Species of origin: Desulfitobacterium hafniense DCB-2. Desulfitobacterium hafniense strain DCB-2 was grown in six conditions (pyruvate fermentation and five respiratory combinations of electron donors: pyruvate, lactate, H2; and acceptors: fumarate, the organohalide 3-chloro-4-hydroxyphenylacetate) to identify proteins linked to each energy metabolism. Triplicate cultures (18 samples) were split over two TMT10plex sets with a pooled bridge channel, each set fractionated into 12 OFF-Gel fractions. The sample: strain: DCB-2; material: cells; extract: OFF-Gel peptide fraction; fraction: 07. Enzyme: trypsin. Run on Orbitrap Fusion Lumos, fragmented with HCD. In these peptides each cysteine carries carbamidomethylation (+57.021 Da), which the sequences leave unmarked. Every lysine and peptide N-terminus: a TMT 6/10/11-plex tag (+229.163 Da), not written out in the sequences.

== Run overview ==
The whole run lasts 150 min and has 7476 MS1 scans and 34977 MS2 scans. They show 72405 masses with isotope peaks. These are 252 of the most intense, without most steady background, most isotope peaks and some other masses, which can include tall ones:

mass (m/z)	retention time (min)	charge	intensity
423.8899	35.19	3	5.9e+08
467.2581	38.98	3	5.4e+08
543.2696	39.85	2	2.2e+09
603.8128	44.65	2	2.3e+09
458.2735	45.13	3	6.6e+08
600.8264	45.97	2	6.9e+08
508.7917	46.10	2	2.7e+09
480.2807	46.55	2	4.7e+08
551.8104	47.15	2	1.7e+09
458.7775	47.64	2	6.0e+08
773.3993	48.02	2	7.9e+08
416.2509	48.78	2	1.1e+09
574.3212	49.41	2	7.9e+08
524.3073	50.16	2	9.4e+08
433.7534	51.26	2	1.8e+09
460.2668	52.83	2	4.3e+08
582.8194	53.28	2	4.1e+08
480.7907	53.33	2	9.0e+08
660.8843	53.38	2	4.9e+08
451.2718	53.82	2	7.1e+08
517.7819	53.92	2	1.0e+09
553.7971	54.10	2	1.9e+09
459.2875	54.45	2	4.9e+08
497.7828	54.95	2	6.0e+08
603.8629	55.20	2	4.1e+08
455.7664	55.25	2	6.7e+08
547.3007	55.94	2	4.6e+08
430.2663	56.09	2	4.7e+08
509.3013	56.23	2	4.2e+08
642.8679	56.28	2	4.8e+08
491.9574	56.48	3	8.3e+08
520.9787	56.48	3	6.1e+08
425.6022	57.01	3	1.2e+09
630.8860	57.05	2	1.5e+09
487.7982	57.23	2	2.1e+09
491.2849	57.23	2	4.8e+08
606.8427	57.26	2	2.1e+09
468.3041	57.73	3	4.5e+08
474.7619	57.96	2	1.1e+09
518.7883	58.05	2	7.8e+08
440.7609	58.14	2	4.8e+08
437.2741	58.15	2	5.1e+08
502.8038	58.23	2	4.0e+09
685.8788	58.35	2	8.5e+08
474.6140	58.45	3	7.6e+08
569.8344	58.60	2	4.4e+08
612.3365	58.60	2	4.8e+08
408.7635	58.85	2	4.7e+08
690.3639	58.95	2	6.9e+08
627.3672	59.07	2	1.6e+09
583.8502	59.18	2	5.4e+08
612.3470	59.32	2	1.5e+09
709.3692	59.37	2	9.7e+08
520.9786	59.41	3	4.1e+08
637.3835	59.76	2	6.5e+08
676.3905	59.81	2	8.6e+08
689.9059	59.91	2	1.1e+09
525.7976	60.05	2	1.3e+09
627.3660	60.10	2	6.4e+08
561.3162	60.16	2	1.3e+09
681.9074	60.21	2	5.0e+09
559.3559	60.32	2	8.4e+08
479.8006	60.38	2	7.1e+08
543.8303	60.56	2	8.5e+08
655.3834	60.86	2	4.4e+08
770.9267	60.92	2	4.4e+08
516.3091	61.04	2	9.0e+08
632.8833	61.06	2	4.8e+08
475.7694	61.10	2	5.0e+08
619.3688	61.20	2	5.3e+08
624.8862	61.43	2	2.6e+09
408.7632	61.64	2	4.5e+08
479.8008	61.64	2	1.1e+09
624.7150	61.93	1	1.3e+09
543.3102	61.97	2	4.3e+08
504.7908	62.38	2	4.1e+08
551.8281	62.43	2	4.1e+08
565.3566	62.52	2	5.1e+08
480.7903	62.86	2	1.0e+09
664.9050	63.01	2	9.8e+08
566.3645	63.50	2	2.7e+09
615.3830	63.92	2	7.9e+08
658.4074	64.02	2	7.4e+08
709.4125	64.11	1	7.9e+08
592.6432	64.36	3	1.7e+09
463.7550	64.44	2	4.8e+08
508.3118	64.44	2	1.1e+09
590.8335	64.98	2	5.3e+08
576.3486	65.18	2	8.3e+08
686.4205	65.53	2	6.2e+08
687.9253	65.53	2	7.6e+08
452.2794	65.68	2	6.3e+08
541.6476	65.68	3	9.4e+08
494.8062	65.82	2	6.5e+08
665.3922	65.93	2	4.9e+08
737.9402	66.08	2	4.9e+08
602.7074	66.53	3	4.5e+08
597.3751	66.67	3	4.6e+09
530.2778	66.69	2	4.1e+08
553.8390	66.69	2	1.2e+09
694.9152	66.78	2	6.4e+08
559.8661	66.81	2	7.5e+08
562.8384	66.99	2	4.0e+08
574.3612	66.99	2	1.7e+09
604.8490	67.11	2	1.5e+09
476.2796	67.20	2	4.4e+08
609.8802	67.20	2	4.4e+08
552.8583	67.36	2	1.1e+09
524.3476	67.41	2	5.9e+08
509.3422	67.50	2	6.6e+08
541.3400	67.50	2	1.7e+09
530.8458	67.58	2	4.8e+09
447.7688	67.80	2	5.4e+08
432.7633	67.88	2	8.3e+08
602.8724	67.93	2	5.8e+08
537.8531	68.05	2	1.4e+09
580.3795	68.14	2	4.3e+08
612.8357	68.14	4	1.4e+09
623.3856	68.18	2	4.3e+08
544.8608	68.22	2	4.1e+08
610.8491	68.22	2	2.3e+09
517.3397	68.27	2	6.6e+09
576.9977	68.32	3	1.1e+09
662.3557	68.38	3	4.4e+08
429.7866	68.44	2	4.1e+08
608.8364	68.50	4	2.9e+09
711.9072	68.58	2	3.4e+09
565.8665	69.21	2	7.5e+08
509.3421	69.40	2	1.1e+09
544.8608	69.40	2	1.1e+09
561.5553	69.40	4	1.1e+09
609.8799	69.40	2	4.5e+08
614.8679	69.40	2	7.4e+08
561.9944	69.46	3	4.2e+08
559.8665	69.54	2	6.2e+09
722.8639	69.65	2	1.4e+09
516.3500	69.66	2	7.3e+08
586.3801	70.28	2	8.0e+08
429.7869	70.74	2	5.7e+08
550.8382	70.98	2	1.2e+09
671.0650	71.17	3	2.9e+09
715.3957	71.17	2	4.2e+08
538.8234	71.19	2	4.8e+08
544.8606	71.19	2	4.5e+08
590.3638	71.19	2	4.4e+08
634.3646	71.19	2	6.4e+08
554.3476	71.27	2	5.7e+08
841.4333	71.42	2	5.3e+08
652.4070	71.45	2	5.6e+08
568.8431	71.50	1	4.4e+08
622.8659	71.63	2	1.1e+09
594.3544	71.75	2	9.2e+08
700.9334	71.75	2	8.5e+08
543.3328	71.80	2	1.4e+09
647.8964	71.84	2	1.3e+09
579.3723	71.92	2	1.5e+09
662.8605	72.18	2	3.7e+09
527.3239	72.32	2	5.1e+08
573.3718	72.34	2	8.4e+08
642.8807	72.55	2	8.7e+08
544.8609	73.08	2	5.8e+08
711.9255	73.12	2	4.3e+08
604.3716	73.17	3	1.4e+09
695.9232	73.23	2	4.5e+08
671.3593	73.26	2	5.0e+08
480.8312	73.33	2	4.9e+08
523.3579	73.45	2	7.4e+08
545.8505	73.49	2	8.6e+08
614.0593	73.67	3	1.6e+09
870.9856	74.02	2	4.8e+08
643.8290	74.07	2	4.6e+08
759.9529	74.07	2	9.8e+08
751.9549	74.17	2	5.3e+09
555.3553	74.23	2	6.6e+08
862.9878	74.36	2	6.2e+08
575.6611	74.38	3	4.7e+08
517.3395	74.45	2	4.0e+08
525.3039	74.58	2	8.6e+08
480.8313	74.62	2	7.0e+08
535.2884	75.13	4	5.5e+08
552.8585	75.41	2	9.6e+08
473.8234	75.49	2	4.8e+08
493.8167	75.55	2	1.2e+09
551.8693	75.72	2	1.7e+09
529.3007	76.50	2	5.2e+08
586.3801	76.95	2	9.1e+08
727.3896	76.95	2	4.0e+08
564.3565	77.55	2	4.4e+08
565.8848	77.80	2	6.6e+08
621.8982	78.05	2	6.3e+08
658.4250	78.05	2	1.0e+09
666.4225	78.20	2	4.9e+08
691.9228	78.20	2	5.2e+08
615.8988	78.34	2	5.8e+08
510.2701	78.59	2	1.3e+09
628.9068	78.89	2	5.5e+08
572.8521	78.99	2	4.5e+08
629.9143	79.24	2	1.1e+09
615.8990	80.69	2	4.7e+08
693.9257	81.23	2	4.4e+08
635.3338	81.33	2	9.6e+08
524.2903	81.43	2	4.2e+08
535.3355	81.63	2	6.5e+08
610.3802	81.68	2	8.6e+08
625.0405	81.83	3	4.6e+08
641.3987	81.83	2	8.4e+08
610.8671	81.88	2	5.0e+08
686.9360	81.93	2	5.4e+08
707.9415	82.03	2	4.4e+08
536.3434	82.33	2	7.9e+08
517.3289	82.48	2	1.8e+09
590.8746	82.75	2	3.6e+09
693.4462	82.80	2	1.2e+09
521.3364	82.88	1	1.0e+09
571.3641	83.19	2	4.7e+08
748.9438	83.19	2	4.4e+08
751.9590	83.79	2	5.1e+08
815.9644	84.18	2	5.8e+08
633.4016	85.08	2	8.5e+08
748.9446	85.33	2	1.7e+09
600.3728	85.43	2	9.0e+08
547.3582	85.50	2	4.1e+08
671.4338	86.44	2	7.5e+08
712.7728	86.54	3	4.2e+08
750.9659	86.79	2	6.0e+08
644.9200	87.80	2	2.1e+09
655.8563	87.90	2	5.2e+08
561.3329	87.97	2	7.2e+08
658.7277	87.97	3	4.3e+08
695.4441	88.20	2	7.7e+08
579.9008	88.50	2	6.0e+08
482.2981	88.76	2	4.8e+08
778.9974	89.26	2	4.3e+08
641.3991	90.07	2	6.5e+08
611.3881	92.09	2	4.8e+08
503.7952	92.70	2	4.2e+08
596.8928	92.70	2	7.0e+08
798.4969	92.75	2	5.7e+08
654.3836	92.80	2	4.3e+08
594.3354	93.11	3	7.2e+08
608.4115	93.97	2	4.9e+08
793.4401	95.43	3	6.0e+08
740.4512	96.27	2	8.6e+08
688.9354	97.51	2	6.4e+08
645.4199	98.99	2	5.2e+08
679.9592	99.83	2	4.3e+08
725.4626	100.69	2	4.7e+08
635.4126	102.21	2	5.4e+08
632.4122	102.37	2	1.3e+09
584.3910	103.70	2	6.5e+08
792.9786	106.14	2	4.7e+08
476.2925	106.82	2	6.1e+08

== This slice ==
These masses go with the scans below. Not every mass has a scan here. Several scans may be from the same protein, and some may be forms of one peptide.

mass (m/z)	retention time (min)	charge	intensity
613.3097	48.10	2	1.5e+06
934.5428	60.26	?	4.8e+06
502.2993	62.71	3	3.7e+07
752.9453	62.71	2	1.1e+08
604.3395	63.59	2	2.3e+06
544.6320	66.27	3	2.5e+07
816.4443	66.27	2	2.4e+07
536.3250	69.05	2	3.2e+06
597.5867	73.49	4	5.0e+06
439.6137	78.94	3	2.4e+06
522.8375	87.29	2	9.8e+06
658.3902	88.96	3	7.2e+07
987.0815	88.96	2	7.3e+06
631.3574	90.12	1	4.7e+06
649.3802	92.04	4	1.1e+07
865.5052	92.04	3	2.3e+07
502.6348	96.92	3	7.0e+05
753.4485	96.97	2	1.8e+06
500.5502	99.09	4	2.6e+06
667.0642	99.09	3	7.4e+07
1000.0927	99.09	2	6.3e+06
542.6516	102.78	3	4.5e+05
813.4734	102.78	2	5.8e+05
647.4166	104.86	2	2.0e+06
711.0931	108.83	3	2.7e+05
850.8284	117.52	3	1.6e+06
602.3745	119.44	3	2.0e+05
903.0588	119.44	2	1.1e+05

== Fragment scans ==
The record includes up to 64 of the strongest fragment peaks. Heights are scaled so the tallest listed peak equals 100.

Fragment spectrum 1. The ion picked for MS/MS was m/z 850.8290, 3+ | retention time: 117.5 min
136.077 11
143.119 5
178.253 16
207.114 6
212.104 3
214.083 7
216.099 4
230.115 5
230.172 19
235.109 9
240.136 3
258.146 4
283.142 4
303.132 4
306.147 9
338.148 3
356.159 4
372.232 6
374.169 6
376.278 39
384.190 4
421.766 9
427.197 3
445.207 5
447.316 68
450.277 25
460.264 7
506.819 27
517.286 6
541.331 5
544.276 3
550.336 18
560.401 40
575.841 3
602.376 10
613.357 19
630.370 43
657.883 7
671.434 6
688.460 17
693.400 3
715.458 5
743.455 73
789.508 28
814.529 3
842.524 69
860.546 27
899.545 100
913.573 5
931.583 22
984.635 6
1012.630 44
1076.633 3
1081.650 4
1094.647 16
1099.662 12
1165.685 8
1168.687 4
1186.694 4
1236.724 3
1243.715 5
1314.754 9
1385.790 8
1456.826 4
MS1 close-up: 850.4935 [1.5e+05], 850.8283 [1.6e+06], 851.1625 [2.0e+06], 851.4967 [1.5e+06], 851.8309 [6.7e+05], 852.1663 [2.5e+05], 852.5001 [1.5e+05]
Candidate: TEGLLVGISSGAAAYAATQIAK 99%
Matched peaks:
136.077  imm(Y)
207.114  int. AY-CO
212.104  int. TQ-H2O
216.099  int. SGA
230.115  int. TQ
230.172  cleaved tag
235.109  int. AY
240.136  int. GIS-H2O
258.146  int. GIS
303.132  int. SSGA
306.147  int. AAY
376.278  y1
447.316  y2
460.264  b2
517.286  b3
560.401  y3
602.376  a4
630.370  b4
671.434  y4-NH3
688.460  y4
715.458  a5
743.455  b5
789.508  y5
814.529  a6
842.524  b6
860.546  y6
899.545  b7
913.573  y7-H2O
931.583  y7
984.635  a8
1012.630  b8
1076.633  y8-H2O
1081.650  b9-H2O
1094.647  y8
1099.662  b9
1165.685  y9
1168.687  b10-H2O
1186.694  b10
1236.724  y10
1243.715  b11
1314.754  b12
1385.790  b13
1456.826  b14

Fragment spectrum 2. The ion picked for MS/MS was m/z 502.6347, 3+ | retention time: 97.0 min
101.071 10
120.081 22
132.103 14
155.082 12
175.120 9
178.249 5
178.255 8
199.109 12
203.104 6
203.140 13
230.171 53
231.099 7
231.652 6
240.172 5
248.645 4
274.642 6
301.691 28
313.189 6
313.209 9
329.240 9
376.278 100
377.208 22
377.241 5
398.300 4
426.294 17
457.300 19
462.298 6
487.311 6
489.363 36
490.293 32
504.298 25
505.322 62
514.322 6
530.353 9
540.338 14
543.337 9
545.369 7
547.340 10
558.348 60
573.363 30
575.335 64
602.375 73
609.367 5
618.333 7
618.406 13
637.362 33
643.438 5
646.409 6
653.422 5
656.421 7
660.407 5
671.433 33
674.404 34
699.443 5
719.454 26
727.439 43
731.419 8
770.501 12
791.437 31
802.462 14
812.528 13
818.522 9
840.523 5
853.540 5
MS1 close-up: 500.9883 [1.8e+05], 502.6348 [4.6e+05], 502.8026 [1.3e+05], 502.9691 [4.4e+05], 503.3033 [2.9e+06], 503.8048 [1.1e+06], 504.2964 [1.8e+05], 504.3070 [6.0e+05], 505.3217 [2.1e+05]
Candidate: M(ox)IFPGLPEK 99%
Matched peaks:
120.081  imm(F)
230.171  cleaved tag
301.691  y3++
376.278  y1
377.208  b1
426.294  b2-CH4SO
462.298  a2
487.311  y2-H2O
490.293  b2
505.322  y2
573.363  b3-CH4SO
602.375  y3
609.367  a3
637.362  b3
727.439  b5-CH4SO
791.437  b5
840.523  b6-CH4SO

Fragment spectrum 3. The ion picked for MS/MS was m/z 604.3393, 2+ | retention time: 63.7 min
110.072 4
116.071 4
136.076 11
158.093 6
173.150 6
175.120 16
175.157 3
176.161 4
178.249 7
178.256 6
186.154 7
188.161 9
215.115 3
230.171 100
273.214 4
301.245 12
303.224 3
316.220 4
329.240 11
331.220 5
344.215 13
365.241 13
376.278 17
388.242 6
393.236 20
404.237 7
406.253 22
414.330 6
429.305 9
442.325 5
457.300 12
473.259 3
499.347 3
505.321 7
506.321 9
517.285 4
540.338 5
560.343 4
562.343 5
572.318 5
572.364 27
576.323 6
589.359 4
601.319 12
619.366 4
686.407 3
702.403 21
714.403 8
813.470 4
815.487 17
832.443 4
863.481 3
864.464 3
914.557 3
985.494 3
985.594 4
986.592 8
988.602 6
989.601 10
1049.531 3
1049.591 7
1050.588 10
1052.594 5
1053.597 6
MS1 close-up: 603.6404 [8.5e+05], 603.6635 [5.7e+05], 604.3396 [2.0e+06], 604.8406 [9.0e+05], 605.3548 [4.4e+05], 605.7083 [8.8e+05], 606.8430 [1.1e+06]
Candidate: NAGQ(deam)IVYGR 50%
Matched peaks:
136.076  imm(Y)
158.093  y1-NH3
175.120  y1
215.115  y2-NH3
230.171  cleaved tag
316.220  a1
344.215  b1
601.319  b4
686.407  a5
714.403  b5
813.470  b6
864.464  y8

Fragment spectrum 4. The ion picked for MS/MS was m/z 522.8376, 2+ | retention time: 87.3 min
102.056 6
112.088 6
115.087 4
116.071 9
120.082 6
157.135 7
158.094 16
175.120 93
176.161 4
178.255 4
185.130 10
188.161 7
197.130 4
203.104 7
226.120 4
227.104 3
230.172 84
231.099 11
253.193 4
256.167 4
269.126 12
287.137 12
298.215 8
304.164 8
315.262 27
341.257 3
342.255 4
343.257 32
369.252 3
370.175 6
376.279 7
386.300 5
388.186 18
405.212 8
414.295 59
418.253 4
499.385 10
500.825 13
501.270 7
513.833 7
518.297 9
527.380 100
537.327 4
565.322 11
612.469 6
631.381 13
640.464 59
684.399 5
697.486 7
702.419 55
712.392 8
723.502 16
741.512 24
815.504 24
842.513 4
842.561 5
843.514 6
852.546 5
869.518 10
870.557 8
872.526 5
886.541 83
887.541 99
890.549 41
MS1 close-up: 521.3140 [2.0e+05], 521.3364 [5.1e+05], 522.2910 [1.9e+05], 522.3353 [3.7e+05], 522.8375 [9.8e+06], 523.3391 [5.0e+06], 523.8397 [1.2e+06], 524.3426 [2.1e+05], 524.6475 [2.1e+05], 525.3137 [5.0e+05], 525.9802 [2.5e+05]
Candidate: IALLTER 99%
Matched peaks:
102.056  imm(E)
112.088  imm(R-NH3)
157.135  int. AL-CO
158.094  y1-NH3
175.120  y1
185.130  int. AL
203.104  int. TE-CO
230.172  cleaved tag
231.099  int. TE
287.137  y2-NH3
298.215  int. ALL
304.164  y2
315.262  a1
343.257  b1
386.300  a2
388.186  y3-NH3
405.212  y3
414.295  b2
499.385  a3
501.270  y4-NH3
513.833  parent-H2O++
518.297  y4
527.380  b3
612.469  a4
631.381  y5
640.464  b4
702.419  y6
723.502  b5-H2O
741.512  b5
842.561  a6
852.546  b6-H2O
870.557  b6

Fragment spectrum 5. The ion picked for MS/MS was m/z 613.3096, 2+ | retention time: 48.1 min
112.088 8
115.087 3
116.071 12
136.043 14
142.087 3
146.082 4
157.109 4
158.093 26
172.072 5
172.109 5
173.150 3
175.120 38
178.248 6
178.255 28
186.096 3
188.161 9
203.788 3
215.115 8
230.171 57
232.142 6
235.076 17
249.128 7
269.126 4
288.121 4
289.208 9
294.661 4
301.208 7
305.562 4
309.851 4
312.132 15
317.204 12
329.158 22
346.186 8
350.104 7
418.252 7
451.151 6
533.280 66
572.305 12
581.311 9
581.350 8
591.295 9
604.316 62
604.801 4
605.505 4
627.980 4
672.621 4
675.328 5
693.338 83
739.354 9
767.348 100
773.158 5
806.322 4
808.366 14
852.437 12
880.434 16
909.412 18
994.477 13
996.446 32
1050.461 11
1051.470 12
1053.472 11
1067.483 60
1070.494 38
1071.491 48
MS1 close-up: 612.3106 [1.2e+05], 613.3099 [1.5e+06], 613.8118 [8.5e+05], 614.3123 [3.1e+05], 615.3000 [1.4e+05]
Candidate: STDAM(diox)INGR 90%
Matched peaks:
112.088  imm(R-NH3)
157.109  y1-H2O
158.093  y1-NH3
172.072  int. NG
175.120  y1
215.115  y2-NH3
230.171  cleaved tag
232.142  y2
235.076  int. AM(diox)
288.121  int. TDA
289.208  a1
317.204  b1
329.158  y3-NH3
346.186  y3
350.104  int. DAM(diox)
418.252  b2
451.151  int. TDAM(diox)
533.280  b3
604.316  b4
604.801  parent-NH3++
693.338  y6
739.354  a5
767.348  b5
808.366  y7
852.437  a6
880.434  b6
909.412  y8
994.477  b7

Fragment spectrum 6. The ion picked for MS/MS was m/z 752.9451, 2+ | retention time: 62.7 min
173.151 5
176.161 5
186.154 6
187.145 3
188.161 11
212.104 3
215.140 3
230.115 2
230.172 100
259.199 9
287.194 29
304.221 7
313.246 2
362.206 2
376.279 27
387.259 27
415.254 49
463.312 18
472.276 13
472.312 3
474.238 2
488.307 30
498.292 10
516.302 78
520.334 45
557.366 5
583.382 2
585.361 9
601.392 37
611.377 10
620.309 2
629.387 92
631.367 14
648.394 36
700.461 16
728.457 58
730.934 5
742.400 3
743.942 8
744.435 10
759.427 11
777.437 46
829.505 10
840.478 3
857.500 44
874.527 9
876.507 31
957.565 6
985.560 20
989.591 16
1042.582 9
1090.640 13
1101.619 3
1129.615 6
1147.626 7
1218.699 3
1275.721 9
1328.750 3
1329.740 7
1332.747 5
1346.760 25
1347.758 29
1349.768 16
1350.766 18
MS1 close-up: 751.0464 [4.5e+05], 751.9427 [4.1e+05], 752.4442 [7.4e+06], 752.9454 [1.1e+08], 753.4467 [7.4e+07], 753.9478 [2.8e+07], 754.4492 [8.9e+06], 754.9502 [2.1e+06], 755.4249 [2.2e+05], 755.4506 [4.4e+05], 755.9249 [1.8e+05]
Candidate: GQTLVEQGSK 99%
Matched peaks:
187.145  int. TL-CO
212.104  int. QT-H2O
215.140  int. TL
230.115  int. QT
230.172  cleaved tag
259.199  a1
287.194  b1
376.279  y1
387.259  a2
415.254  b2
463.312  y2
488.307  a3
498.292  b3-H2O
516.302  b3
520.334  y3
601.392  a4
611.377  b4-H2O
629.387  b4
631.367  y4-NH3
648.394  y4
700.461  a5
728.457  b5
743.942  parent-H2O++
744.435  parent-NH3++
759.427  y5-H2O
777.437  y5
829.505  a6
840.478  b6-NH3
857.500  b6
876.507  y6
957.565  a7
985.560  b7
989.591  y7
1042.582  b8
1090.640  y8
1101.619  a9
1129.615  b9
1218.699  y9

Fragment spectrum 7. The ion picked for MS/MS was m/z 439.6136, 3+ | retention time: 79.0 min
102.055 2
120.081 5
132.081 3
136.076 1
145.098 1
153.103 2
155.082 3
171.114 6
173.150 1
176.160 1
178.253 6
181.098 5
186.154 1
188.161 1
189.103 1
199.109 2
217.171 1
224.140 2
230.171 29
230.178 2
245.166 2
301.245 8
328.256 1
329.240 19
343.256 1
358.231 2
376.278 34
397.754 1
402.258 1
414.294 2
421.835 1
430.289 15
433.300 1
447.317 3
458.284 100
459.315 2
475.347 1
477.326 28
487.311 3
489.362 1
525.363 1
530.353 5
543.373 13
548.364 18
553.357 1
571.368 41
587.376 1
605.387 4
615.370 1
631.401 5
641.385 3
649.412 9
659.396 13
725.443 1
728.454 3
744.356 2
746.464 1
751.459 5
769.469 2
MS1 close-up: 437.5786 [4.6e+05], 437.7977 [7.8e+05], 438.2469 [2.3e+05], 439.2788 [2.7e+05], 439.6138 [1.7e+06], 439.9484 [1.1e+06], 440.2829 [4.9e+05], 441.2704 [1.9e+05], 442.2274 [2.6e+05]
Candidate: VEIPTATK 99%
Matched peaks:
102.055  imm(E)
171.114  int. PT-CO
181.098  int. PT-H2O
199.109  int. PT
230.171  cleaved tag
301.245  a1
329.240  b1
376.278  y1
430.289  a2
458.284  b2
459.315  y2-H2O
477.326  y2
530.353  y3-H2O
543.373  a3
548.364  y3
553.357  b3-H2O
571.368  b3
631.401  y4-H2O
649.412  y4
728.454  y5-H2O
746.464  y5
751.459  b5-H2O
769.469  b5

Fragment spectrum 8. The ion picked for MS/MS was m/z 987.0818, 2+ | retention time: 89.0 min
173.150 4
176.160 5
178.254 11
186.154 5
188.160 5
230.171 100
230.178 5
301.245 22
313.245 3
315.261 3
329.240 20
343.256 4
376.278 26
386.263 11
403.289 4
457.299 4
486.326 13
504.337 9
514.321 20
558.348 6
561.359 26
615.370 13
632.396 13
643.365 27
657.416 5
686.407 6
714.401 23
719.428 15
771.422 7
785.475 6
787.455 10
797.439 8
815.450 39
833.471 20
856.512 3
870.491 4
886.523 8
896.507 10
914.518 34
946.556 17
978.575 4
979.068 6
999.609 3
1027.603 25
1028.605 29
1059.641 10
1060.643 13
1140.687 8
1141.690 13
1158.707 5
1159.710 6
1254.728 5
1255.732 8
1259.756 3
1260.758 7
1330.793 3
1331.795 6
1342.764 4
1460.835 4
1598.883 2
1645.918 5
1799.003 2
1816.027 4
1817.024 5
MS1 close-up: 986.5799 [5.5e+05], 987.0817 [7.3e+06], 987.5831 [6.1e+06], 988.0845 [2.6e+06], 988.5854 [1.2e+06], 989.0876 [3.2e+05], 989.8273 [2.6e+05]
Candidate: VGQEATVIINSAGQK 99%
Matched peaks:
230.171  cleaved tag
301.245  a1
329.240  b1
376.278  y1
386.263  b2
486.326  a3
504.337  y2
514.321  b3
561.359  y3
615.370  y4-NH3
632.396  y4
643.365  b4
686.407  a5
714.401  b5
719.428  y5
787.455  a6
797.439  b6-H2O
815.450  b6
833.471  y6
886.523  a7
896.507  b7-H2O
914.518  b7
946.556  y7
978.575  parent-NH3++
979.068  parent-NH3++ isotope
999.609  a8
1027.603  b8
1028.605  b8 isotope
1059.641  y8
1140.687  b9
1141.690  y9-NH3
1158.707  y9
1159.710  y9 isotope
1254.728  b10
1259.756  y10
1330.793  y11

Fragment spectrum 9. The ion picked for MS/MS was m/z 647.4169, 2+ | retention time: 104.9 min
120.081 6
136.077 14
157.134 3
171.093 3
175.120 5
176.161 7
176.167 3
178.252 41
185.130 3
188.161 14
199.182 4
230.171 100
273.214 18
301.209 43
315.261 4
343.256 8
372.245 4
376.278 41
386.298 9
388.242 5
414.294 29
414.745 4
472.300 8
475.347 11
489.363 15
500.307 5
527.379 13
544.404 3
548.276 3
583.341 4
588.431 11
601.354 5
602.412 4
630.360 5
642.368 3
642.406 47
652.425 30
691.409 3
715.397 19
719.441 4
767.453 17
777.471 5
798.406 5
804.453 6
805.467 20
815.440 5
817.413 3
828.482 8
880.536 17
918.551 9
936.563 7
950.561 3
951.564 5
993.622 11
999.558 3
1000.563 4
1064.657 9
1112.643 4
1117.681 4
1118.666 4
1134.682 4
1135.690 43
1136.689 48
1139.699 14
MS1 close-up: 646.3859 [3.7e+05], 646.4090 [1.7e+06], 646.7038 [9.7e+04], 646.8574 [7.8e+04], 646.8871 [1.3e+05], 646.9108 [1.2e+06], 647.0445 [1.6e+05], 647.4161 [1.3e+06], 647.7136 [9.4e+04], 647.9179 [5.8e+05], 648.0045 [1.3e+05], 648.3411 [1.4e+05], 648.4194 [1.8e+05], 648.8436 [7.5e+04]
Candidate: ALLN(deam)YLK 99%
Matched peaks:
136.077  imm(Y)
230.171  cleaved tag
273.214  a1
301.209  b1
376.278  y1
386.298  a2
414.294  b2
489.363  y2
527.379  b3
642.406  b4
652.425  y3
767.453  y4
777.471  a5
805.467  b5
880.536  y5
918.551  b6
993.622  y6

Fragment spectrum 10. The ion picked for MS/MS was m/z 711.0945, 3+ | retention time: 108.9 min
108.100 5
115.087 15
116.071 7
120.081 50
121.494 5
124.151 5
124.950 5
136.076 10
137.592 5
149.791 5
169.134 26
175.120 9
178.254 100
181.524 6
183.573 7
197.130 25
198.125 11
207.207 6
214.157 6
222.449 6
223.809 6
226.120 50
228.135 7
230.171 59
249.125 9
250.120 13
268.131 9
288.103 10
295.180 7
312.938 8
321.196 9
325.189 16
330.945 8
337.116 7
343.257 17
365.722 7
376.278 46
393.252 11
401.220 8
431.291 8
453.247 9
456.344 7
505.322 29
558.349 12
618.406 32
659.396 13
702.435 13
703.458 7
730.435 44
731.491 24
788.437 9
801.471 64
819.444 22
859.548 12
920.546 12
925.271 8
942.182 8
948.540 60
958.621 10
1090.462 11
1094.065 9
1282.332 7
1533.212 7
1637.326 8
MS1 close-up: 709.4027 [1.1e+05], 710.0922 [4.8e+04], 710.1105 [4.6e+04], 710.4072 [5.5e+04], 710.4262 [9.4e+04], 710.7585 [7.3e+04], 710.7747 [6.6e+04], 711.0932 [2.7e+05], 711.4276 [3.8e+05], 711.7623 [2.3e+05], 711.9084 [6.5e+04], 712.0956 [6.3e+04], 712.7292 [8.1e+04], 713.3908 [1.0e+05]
Candidate: LSQTAAFPQVQLLEK 99%
Matched peaks:
120.081  imm(F)
230.171  cleaved tag
325.189  int. PQV
343.257  b1
376.278  y1
453.247  int. PQVQ
505.322  y2
558.349  b3
618.406  y3
659.396  b4
702.435  a5
730.435  b5
731.491  y4
801.471  b6
859.548  y5
920.546  a7
948.540  b7
958.621  y6

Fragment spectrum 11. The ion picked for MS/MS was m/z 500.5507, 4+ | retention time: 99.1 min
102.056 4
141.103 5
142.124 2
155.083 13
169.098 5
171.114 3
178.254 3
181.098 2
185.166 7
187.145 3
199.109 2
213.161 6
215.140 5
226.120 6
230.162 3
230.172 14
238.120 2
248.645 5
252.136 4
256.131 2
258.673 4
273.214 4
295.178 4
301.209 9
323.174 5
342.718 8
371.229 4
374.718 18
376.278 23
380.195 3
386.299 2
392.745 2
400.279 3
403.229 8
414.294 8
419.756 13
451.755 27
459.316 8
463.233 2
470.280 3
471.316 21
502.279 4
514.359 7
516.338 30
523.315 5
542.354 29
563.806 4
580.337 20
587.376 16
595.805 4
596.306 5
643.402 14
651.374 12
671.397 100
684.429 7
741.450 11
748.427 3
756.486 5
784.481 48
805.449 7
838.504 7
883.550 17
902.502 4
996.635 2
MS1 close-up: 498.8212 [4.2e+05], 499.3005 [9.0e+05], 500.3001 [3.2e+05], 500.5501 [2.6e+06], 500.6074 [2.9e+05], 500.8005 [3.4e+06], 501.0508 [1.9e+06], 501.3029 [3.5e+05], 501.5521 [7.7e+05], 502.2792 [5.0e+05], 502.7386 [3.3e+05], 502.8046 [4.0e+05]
Candidate: ALGAELVLTPGPAGM(ox)K 99%
Matched peaks:
102.056  imm(E)
141.103  int. PA-CO
155.083  int. PG
169.098  int. PA
171.114  int. LG
181.098  int. TP-H2O
185.166  int. LV-CO
187.145  int. LT-CO
199.109  int. TP
213.161  int. LV
215.140  int. LT
226.120  int. GPA
230.172  cleaved tag
238.120  int. TPG-H2O
252.136  int. PGP
256.131  int. TPG
273.214  a1
301.209  b1
323.174  int. PGPA
342.718  y5-CH4SO++
371.229  y6-CH4SO++
374.718  y5++
376.278  y1
380.195  int. PGPAG
386.299  a2
403.229  y6++
414.294  b2
419.756  y7-CH4SO++
451.755  y7++
459.316  y2-CH4SO
470.280  y8-CH4SO++
471.316  b3
502.279  y8++
514.359  a4
516.338  y3-CH4SO
523.315  y2
542.354  b4
580.337  y3
587.376  y4-CH4SO
643.402  a5
651.374  y4
671.397  b5
684.429  y5-CH4SO
741.450  y6-CH4SO
748.427  y5
756.486  a6
784.481  b6
805.449  y6
838.504  y7-CH4SO
883.550  b7
902.502  y7
996.635  b8

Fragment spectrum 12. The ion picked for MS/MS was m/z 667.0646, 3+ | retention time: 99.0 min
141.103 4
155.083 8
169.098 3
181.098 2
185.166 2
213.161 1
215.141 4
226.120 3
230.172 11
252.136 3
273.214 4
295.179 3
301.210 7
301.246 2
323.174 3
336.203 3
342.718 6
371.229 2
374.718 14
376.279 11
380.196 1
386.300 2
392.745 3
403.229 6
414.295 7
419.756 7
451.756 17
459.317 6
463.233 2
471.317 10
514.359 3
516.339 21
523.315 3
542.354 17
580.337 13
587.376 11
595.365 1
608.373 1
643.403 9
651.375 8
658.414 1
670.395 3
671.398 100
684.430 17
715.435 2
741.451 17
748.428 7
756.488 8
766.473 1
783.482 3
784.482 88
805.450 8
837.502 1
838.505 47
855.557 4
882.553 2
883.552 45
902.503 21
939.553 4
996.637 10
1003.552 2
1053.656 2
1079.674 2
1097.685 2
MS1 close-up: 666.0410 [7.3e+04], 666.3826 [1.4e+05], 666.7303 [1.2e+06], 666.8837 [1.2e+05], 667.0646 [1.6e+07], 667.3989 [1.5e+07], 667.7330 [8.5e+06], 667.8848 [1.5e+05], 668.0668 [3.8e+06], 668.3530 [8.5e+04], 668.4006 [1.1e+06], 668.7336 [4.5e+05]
Same neutral mass as scan 11, in a different charge state and at about the same time. Shared peaks include that scan's y3, y4, y5, y5++, y6, y6++, y7 and y7++.
Candidate: ALGAELVLTPGPAGM(ox)K 99%
Matched peaks:
141.103  int. PA-CO
155.083  int. PG
169.098  int. PA
185.166  int. LV-CO
213.161  int. LV
215.141  int. LT
226.120  int. GPA
230.172  cleaved tag
252.136  int. PGP
273.214  a1
301.210  b1
323.174  int. PGPA
342.718  y5-CH4SO++
371.229  y6-CH4SO++
374.718  y5++
376.279  y1
380.196  int. PGPAG
386.300  a2
403.229  y6++
414.295  b2
419.756  y7-CH4SO++
451.756  y7++
459.317  y2-CH4SO
471.317  b3
514.359  a4
516.339  y3-CH4SO
523.315  y2
542.354  b4
580.337  y3
587.376  y4-CH4SO
643.403  a5
651.375  y4
671.398  b5
684.430  y5-CH4SO
741.451  y6-CH4SO
748.428  y5
756.488  a6
766.473  b6-H2O
784.482  b6
805.450  y6
838.505  y7-CH4SO
855.557  a7
883.552  b7
902.503  y7
939.553  y8-CH4SO
996.637  b8
1003.552  y8
1079.674  b9-H2O
1097.685  b9

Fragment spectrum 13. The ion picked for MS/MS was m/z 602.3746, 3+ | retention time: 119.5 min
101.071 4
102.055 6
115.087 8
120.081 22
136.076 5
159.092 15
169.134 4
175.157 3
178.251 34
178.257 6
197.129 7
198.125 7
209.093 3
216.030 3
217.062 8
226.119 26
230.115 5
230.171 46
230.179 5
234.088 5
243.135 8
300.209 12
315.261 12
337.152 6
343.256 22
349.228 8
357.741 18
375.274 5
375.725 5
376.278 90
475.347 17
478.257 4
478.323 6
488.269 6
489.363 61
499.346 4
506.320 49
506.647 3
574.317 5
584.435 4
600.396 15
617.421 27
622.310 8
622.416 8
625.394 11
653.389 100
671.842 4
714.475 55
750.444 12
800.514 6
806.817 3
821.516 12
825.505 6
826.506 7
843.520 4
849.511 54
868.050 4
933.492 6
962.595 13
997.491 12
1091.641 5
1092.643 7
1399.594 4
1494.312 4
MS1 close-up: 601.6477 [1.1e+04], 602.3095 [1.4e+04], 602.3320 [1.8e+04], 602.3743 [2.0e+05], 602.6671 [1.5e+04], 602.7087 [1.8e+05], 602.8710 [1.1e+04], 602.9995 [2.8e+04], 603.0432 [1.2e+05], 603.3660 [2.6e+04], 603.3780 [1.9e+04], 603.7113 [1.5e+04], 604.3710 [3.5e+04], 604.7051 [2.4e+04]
Candidate: LYFPVLEPQLK 99%
Matched peaks:
101.071  imm(Q)
102.055  imm(E)
120.081  imm(F)
136.076  imm(Y)
169.134  int. PV-CO
197.129  int. PV
198.125  int. PQ-CO
226.119  int. PQ
230.171  cleaved tag
243.135  int. LE
315.261  a1
343.256  b1
349.228  y4-NH3++
357.741  y4++
376.278  y1
478.323  a2
489.363  y2
506.320  b2
600.396  y3-NH3
617.421  y3
625.394  a3
653.389  b3
714.475  y4
750.444  b4
821.516  a5
825.505  y5-H2O
843.520  y5
849.511  b5
962.595  b6
1091.641  b7
1092.643  b7 isotope

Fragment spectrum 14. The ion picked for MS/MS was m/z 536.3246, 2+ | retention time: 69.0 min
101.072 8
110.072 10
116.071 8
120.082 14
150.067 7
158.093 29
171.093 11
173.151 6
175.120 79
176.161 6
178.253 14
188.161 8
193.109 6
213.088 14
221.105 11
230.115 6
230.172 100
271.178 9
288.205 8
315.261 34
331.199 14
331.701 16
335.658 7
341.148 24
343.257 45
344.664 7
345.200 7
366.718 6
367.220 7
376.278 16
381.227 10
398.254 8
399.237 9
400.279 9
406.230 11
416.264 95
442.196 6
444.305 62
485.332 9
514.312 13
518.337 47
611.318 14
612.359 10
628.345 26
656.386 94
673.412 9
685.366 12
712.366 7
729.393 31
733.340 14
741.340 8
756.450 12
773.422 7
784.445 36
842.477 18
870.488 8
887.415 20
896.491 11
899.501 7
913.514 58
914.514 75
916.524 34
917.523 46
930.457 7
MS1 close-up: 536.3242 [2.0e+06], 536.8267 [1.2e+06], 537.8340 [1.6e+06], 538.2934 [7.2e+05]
Candidate: ITPDQLR 98%
Matched peaks:
101.072  imm(Q)
158.093  y1-NH3
175.120  y1
213.088  int. PD
230.172  cleaved tag
271.178  y2-NH3
288.205  y2
315.261  a1
341.148  int. PDQ
343.257  b1
398.254  y3-H2O
399.237  y3-NH3
416.264  y3
442.196  int. TPDQ
444.305  b2
611.318  y5-NH3
628.345  y5
656.386  b4
712.366  y6-NH3
729.393  y6
756.450  a5
784.445  b5

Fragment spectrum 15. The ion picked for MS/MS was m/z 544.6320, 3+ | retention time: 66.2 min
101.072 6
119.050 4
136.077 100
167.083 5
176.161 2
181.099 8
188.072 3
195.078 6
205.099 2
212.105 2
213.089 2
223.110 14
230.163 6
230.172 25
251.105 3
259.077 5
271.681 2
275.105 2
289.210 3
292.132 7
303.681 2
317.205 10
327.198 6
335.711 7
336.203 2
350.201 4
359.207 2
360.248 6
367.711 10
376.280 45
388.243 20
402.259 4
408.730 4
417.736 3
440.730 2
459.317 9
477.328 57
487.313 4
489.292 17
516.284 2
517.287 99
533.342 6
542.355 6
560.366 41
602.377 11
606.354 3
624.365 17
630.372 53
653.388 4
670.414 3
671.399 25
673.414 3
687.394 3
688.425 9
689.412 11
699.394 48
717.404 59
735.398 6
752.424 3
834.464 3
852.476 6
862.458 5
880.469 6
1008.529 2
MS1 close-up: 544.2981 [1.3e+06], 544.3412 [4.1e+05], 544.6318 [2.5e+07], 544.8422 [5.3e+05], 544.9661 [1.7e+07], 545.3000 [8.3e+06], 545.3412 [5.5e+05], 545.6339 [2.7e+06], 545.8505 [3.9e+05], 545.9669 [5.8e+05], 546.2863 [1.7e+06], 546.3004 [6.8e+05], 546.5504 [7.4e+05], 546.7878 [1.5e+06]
Candidate: SAELSYQM(ox)TK 99%
Matched peaks:
101.072  imm(Q)
136.077  imm(Y)
223.110  int. SY-CO
230.163  y2-H2O++
230.172  cleaved tag
251.105  int. SY
289.210  a1
292.132  int. YQ
303.681  y3-H2O++
317.205  b1
360.248  a2
367.711  y4-H2O++
376.280  y1
388.243  b2
459.317  y2-H2O
477.328  y2
489.292  a3
517.287  b3
560.366  y3-CH4SO
602.377  a4
606.354  y3-H2O
624.365  y3
630.372  b4
688.425  y4-CH4SO
689.412  a5
699.394  b5-H2O
717.404  b5
735.398  y4-NH3
752.424  y4
852.476  a6
862.458  b6-H2O
880.469  b6
1008.529  b7

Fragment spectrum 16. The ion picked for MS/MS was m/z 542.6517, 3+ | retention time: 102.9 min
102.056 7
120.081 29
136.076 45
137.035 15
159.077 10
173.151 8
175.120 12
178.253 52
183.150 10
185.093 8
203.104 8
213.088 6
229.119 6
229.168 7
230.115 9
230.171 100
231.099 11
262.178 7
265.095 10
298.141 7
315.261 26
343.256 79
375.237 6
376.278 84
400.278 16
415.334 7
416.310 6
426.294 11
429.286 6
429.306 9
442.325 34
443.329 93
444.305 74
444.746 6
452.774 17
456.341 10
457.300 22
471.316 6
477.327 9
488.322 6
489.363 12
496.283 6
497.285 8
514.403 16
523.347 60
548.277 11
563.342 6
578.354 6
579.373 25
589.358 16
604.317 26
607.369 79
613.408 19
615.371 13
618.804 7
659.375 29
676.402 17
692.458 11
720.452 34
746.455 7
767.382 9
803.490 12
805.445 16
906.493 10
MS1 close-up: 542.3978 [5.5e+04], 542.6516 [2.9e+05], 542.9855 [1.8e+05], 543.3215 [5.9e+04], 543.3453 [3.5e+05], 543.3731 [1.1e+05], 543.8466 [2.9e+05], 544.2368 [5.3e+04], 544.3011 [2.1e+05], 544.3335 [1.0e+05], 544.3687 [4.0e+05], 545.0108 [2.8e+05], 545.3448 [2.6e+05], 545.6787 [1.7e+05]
Candidate: ITYLTEH(ox)FK 90%
Matched peaks:
102.056  imm(E)
120.081  imm(F)
136.076  imm(Y)
203.104  int. TE-CO
213.088  int. TE-H2O
230.171  cleaved tag
231.099  int. TE
262.178  y2++
315.261  a1
343.256  b1
376.278  y1
416.310  a2
426.294  b2-H2O
444.305  b2
444.746  y5-H2O++
523.347  y2
579.373  a3
589.358  b3-H2O
607.369  b3
659.375  y3-NH3
676.402  y3
692.458  a4
720.452  b4
803.490  b5-H2O
805.445  y4
906.493  y5

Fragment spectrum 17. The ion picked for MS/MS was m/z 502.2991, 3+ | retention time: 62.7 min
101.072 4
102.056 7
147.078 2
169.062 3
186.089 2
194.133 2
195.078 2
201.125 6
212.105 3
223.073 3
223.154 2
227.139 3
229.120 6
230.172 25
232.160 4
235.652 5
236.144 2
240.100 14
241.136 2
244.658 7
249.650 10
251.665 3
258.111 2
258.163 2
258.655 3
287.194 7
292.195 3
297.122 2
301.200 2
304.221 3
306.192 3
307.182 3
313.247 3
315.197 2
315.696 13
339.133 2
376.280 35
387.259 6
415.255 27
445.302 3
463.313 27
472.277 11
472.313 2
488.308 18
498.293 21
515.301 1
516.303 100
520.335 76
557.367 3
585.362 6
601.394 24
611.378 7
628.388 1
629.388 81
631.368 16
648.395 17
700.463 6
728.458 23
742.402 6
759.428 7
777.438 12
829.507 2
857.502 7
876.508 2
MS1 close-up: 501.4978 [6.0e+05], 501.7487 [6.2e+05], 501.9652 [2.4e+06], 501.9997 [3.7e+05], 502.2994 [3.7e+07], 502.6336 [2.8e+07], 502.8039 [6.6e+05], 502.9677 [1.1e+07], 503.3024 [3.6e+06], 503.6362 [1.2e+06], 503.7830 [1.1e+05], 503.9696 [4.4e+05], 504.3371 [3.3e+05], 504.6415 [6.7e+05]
Same neutral mass as scan 6, in a different charge state and at about the same time. The peaks in common include scan 6's b5, b6, y1, y2, y3, y4, y5 and y6.
Candidate: GQTLVEQGSK 99%
Matched peaks:
101.072  imm(Q)
102.056  imm(E)
186.089  int. QG
201.125  int. VE-CO
223.154  y2-H2O++
229.120  int. VE
230.172  cleaved tag
232.160  y2++
240.100  int. EQ-H2O
251.665  y3-H2O++
258.111  int. EQ
287.194  b1
315.696  y4-H2O++
376.280  y1
387.259  a2
415.255  b2
445.302  y2-H2O
463.313  y2
488.308  a3
498.293  b3-H2O
516.303  b3
520.335  y3
601.394  a4
611.378  b4-H2O
629.388  b4
631.368  y4-NH3
648.395  y4
700.463  a5
728.458  b5
759.428  y5-H2O
777.438  y5
829.507  a6
857.502  b6
876.508  y6

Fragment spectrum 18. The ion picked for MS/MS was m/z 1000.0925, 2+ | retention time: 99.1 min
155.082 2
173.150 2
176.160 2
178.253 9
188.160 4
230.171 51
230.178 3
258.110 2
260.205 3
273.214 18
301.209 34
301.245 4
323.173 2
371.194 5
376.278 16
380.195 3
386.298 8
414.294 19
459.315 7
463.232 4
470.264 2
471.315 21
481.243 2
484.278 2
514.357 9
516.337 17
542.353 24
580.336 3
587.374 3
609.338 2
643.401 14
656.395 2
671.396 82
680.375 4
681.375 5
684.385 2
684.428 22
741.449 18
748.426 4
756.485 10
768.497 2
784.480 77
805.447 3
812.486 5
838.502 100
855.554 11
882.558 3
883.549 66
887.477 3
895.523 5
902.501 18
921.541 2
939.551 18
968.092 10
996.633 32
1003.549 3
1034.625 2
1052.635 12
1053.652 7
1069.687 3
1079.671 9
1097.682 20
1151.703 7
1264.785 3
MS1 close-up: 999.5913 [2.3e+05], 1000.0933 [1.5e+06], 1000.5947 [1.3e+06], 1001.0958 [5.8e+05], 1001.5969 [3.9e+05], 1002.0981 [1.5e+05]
The same neutral mass as scan 12, at another charge and at about the same time. Shared peaks include that scan's b8, b9, y1, y3, y5, y6, y7 and y8.
Candidate: ALGAELVLTPGPAGM(ox)K 99%
Matched peaks:
155.082  int. PG
230.171  cleaved tag
258.110  int. GAE
273.214  a1
301.209  b1
323.173  int. PGPA
371.194  int. LGAE
376.278  y1
380.195  int. PGPAG
386.298  a2
414.294  b2
459.315  y2-CH4SO
471.315  b3
514.357  a4
516.337  y3-CH4SO
542.353  b4
580.336  y3
587.374  y4-CH4SO
643.401  a5
671.396  b5
684.428  y5-CH4SO
741.449  y6-CH4SO
748.426  y5
756.485  a6
784.480  b6
805.447  y6
838.502  y7-CH4SO
855.554  a7
883.549  b7
902.501  y7
939.551  y8-CH4SO
968.092  parent-CH4SO++
996.633  b8
1003.549  y8
1052.635  y9-CH4SO
1069.687  a9
1079.671  b9-H2O
1097.682  b9
1151.703  y10-CH4SO
1264.785  y11-CH4SO

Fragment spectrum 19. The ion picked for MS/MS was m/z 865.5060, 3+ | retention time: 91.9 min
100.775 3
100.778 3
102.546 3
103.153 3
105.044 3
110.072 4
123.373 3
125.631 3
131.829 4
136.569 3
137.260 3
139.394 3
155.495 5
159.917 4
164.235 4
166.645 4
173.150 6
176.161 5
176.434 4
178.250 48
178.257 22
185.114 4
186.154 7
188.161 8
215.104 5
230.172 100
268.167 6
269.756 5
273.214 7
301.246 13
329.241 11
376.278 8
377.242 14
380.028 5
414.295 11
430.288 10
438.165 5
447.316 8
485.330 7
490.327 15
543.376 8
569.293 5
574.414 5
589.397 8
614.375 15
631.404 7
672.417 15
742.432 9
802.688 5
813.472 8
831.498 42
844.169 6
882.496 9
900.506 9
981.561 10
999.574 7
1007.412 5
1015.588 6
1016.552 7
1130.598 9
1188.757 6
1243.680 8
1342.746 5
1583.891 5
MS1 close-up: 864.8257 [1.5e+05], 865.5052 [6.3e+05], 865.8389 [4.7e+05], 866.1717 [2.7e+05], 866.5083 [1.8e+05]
Candidate: VTIENTENLVKPGM(ox)FAK 99%
Matched peaks:
230.172  cleaved tag
301.246  a1
329.241  b1
376.278  y1
430.288  b2
447.316  y2
543.376  b3
672.417  b4
831.498  y6-CH4SO
844.169  parent-CH4SO+++
1016.552  b7
1130.598  b8
1188.757  y7-CH4SO
1243.680  b9
1342.746  b10

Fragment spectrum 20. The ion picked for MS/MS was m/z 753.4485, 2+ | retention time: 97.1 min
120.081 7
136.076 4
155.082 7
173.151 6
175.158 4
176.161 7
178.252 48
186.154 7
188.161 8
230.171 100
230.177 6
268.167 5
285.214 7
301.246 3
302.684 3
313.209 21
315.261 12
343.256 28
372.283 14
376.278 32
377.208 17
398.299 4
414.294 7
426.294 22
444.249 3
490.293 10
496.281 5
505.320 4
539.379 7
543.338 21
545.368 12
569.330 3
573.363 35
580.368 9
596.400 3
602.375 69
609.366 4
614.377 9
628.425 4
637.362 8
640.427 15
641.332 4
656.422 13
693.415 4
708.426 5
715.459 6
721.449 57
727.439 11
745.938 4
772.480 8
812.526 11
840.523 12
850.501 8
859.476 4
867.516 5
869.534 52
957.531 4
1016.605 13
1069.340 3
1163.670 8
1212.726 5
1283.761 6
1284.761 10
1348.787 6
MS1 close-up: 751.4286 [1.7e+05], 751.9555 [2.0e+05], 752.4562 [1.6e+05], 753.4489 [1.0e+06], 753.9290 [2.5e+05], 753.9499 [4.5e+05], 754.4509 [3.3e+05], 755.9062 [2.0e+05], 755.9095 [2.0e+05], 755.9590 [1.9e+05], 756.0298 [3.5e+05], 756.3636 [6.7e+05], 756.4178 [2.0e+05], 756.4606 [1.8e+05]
Same neutral mass as scan 2, at another charge and at about the same time. Recurring here: scan 2's b1, b2, b3, y1, y2 and y3.
Candidate: M(ox)IFPGLPEK 99%
Matched peaks:
120.081  imm(F)
230.171  cleaved tag
268.167  int. PGL
376.278  y1
377.208  b1
426.294  b2-CH4SO
490.293  b2
505.320  y2
573.363  b3-CH4SO
602.375  y3
609.366  a3
637.362  b3
715.459  y4
721.449  parent-CH4SO++
727.439  b5-CH4SO
772.480  y5
840.523  b6-CH4SO
869.534  y6
1016.605  y7

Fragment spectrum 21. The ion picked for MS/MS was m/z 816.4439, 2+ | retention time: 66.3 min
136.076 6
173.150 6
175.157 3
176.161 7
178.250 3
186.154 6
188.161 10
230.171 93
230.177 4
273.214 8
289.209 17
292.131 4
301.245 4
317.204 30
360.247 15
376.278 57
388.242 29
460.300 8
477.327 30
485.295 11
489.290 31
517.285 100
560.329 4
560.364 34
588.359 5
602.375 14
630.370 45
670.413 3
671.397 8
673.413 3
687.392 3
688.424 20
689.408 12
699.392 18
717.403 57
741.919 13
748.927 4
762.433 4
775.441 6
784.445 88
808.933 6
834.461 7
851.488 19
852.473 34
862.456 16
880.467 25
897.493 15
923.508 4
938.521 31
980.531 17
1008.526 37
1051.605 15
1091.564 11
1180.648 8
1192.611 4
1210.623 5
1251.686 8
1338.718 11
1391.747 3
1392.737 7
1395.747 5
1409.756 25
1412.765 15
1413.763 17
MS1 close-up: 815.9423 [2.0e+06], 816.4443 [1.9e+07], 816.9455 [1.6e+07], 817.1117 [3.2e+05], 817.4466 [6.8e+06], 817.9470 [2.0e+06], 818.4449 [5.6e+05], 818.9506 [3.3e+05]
Same neutral mass as scan 15, at another charge and at about the same time. Shared peaks include scan 15's b2, b3, b4, b5, b6, b7, y1 and y2.
Candidate: SAELSYQM(ox)TK 99%
Matched peaks:
136.076  imm(Y)
230.171  cleaved tag
289.209  a1
292.131  int. YQ
317.204  b1
360.247  a2
376.278  y1
388.242  b2
460.300  y2-NH3
477.327  y2
489.290  a3
517.285  b3
560.364  y3-CH4SO
602.375  a4
630.370  b4
688.424  y4-CH4SO
689.408  a5
699.392  b5-H2O
717.403  b5
784.445  parent-CH4SO++
851.488  y5-CH4SO
852.473  a6
862.456  b6-H2O
880.467  b6
938.521  y6-CH4SO
980.531  a7
1008.526  b7
1051.605  y7-CH4SO
1091.564  b8-CH4SO
1180.648  y8-CH4SO
1192.611  b9-CH4SO
1251.686  y9-CH4SO

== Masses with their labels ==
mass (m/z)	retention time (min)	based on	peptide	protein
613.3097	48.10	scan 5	STDAM(diox)INGR	Flagellar hook protein FlgE (B8FTP1)
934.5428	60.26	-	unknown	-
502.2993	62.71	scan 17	GQTLVEQGSK	Efflux transporter, RND family, MFP subunit (B8FWM4)
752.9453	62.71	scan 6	GQTLVEQGSK	Efflux transporter, RND family, MFP subunit (B8FWM4)
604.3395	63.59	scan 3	NAGQ(deam)IVYGR (uncertain)	Flagellar hook protein FlgE (B8FTP1), if the peptide is right
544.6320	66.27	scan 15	SAELSYQM(ox)TK	Efflux transporter, RND family, MFP subunit (B8FWM4)
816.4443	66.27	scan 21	SAELSYQM(ox)TK	Efflux transporter, RND family, MFP subunit (B8FWM4)
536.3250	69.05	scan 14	ITPDQLR	addB
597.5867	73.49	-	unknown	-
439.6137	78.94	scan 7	VEIPTATK	Efflux transporter, RND family, MFP subunit (B8FWM4)
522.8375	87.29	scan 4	IALLTER	rpsO
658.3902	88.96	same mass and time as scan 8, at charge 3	VGQEATVIINSAGQK	Efflux transporter, RND family, MFP subunit (B8FWM4)
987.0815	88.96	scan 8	VGQEATVIINSAGQK	Efflux transporter, RND family, MFP subunit (B8FWM4)
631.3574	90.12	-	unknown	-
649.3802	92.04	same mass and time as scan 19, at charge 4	VTIENTENLVKPGM(ox)FAK	Efflux transporter, RND family, MFP subunit (B8FWM4)
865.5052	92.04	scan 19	VTIENTENLVKPGM(ox)FAK	Efflux transporter, RND family, MFP subunit (B8FWM4)
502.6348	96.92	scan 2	M(ox)IFPGLPEK	addB
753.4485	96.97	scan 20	M(ox)IFPGLPEK	addB
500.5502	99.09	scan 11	ALGAELVLTPGPAGM(ox)K	cysteine synthase (B8G0Z3)
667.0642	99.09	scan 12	ALGAELVLTPGPAGM(ox)K	cysteine synthase (B8G0Z3)
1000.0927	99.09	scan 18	ALGAELVLTPGPAGM(ox)K	cysteine synthase (B8G0Z3)
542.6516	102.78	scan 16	ITYLTEH(ox)FK	rpsO
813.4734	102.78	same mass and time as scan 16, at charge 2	ITYLTEH(ox)FK	rpsO
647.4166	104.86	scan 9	ALLN(deam)YLK	rpsO
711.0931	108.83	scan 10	LSQTAAFPQVQLLEK	addB
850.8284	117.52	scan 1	TEGLLVGISSGAAAYAATQIAK	cysteine synthase (B8G0Z3)
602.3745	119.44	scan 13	LYFPVLEPQLK	addB
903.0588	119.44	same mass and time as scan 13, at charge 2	LYFPVLEPQLK	addB

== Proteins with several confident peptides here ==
- Scans 1, 11, 12 and 18: 2 peptides of cysteine synthase (Dhaf_1149, B8G0Z3). These scans cover residues 111-126 and 261-282 of its 311 residues.
- Scans 2, 10, 13, 14 and 20: 4 peptides of ATP-dependent helicase/deoxyribonuclease subunit B (addB, B8FXD8). These scans cover residues 133-139, 680-688, 735-749 and 1014-1024 of its 1218 residues.
- Scans 4, 9 and 16: 3 peptides of Small ribosomal subunit protein uS15 (rpsO, Q24UJ1). These scans cover residues 28-43 and 64-70 of its 88 residues.
- Scans 6, 7, 8, 15, 17, 19 and 21: 5 peptides of Efflux transporter, RND family, MFP subunit (Dhaf_4521, B8FWM4). These scans cover residues 114-123, 240-254, 278-302 and 361-370 of its 379 residues.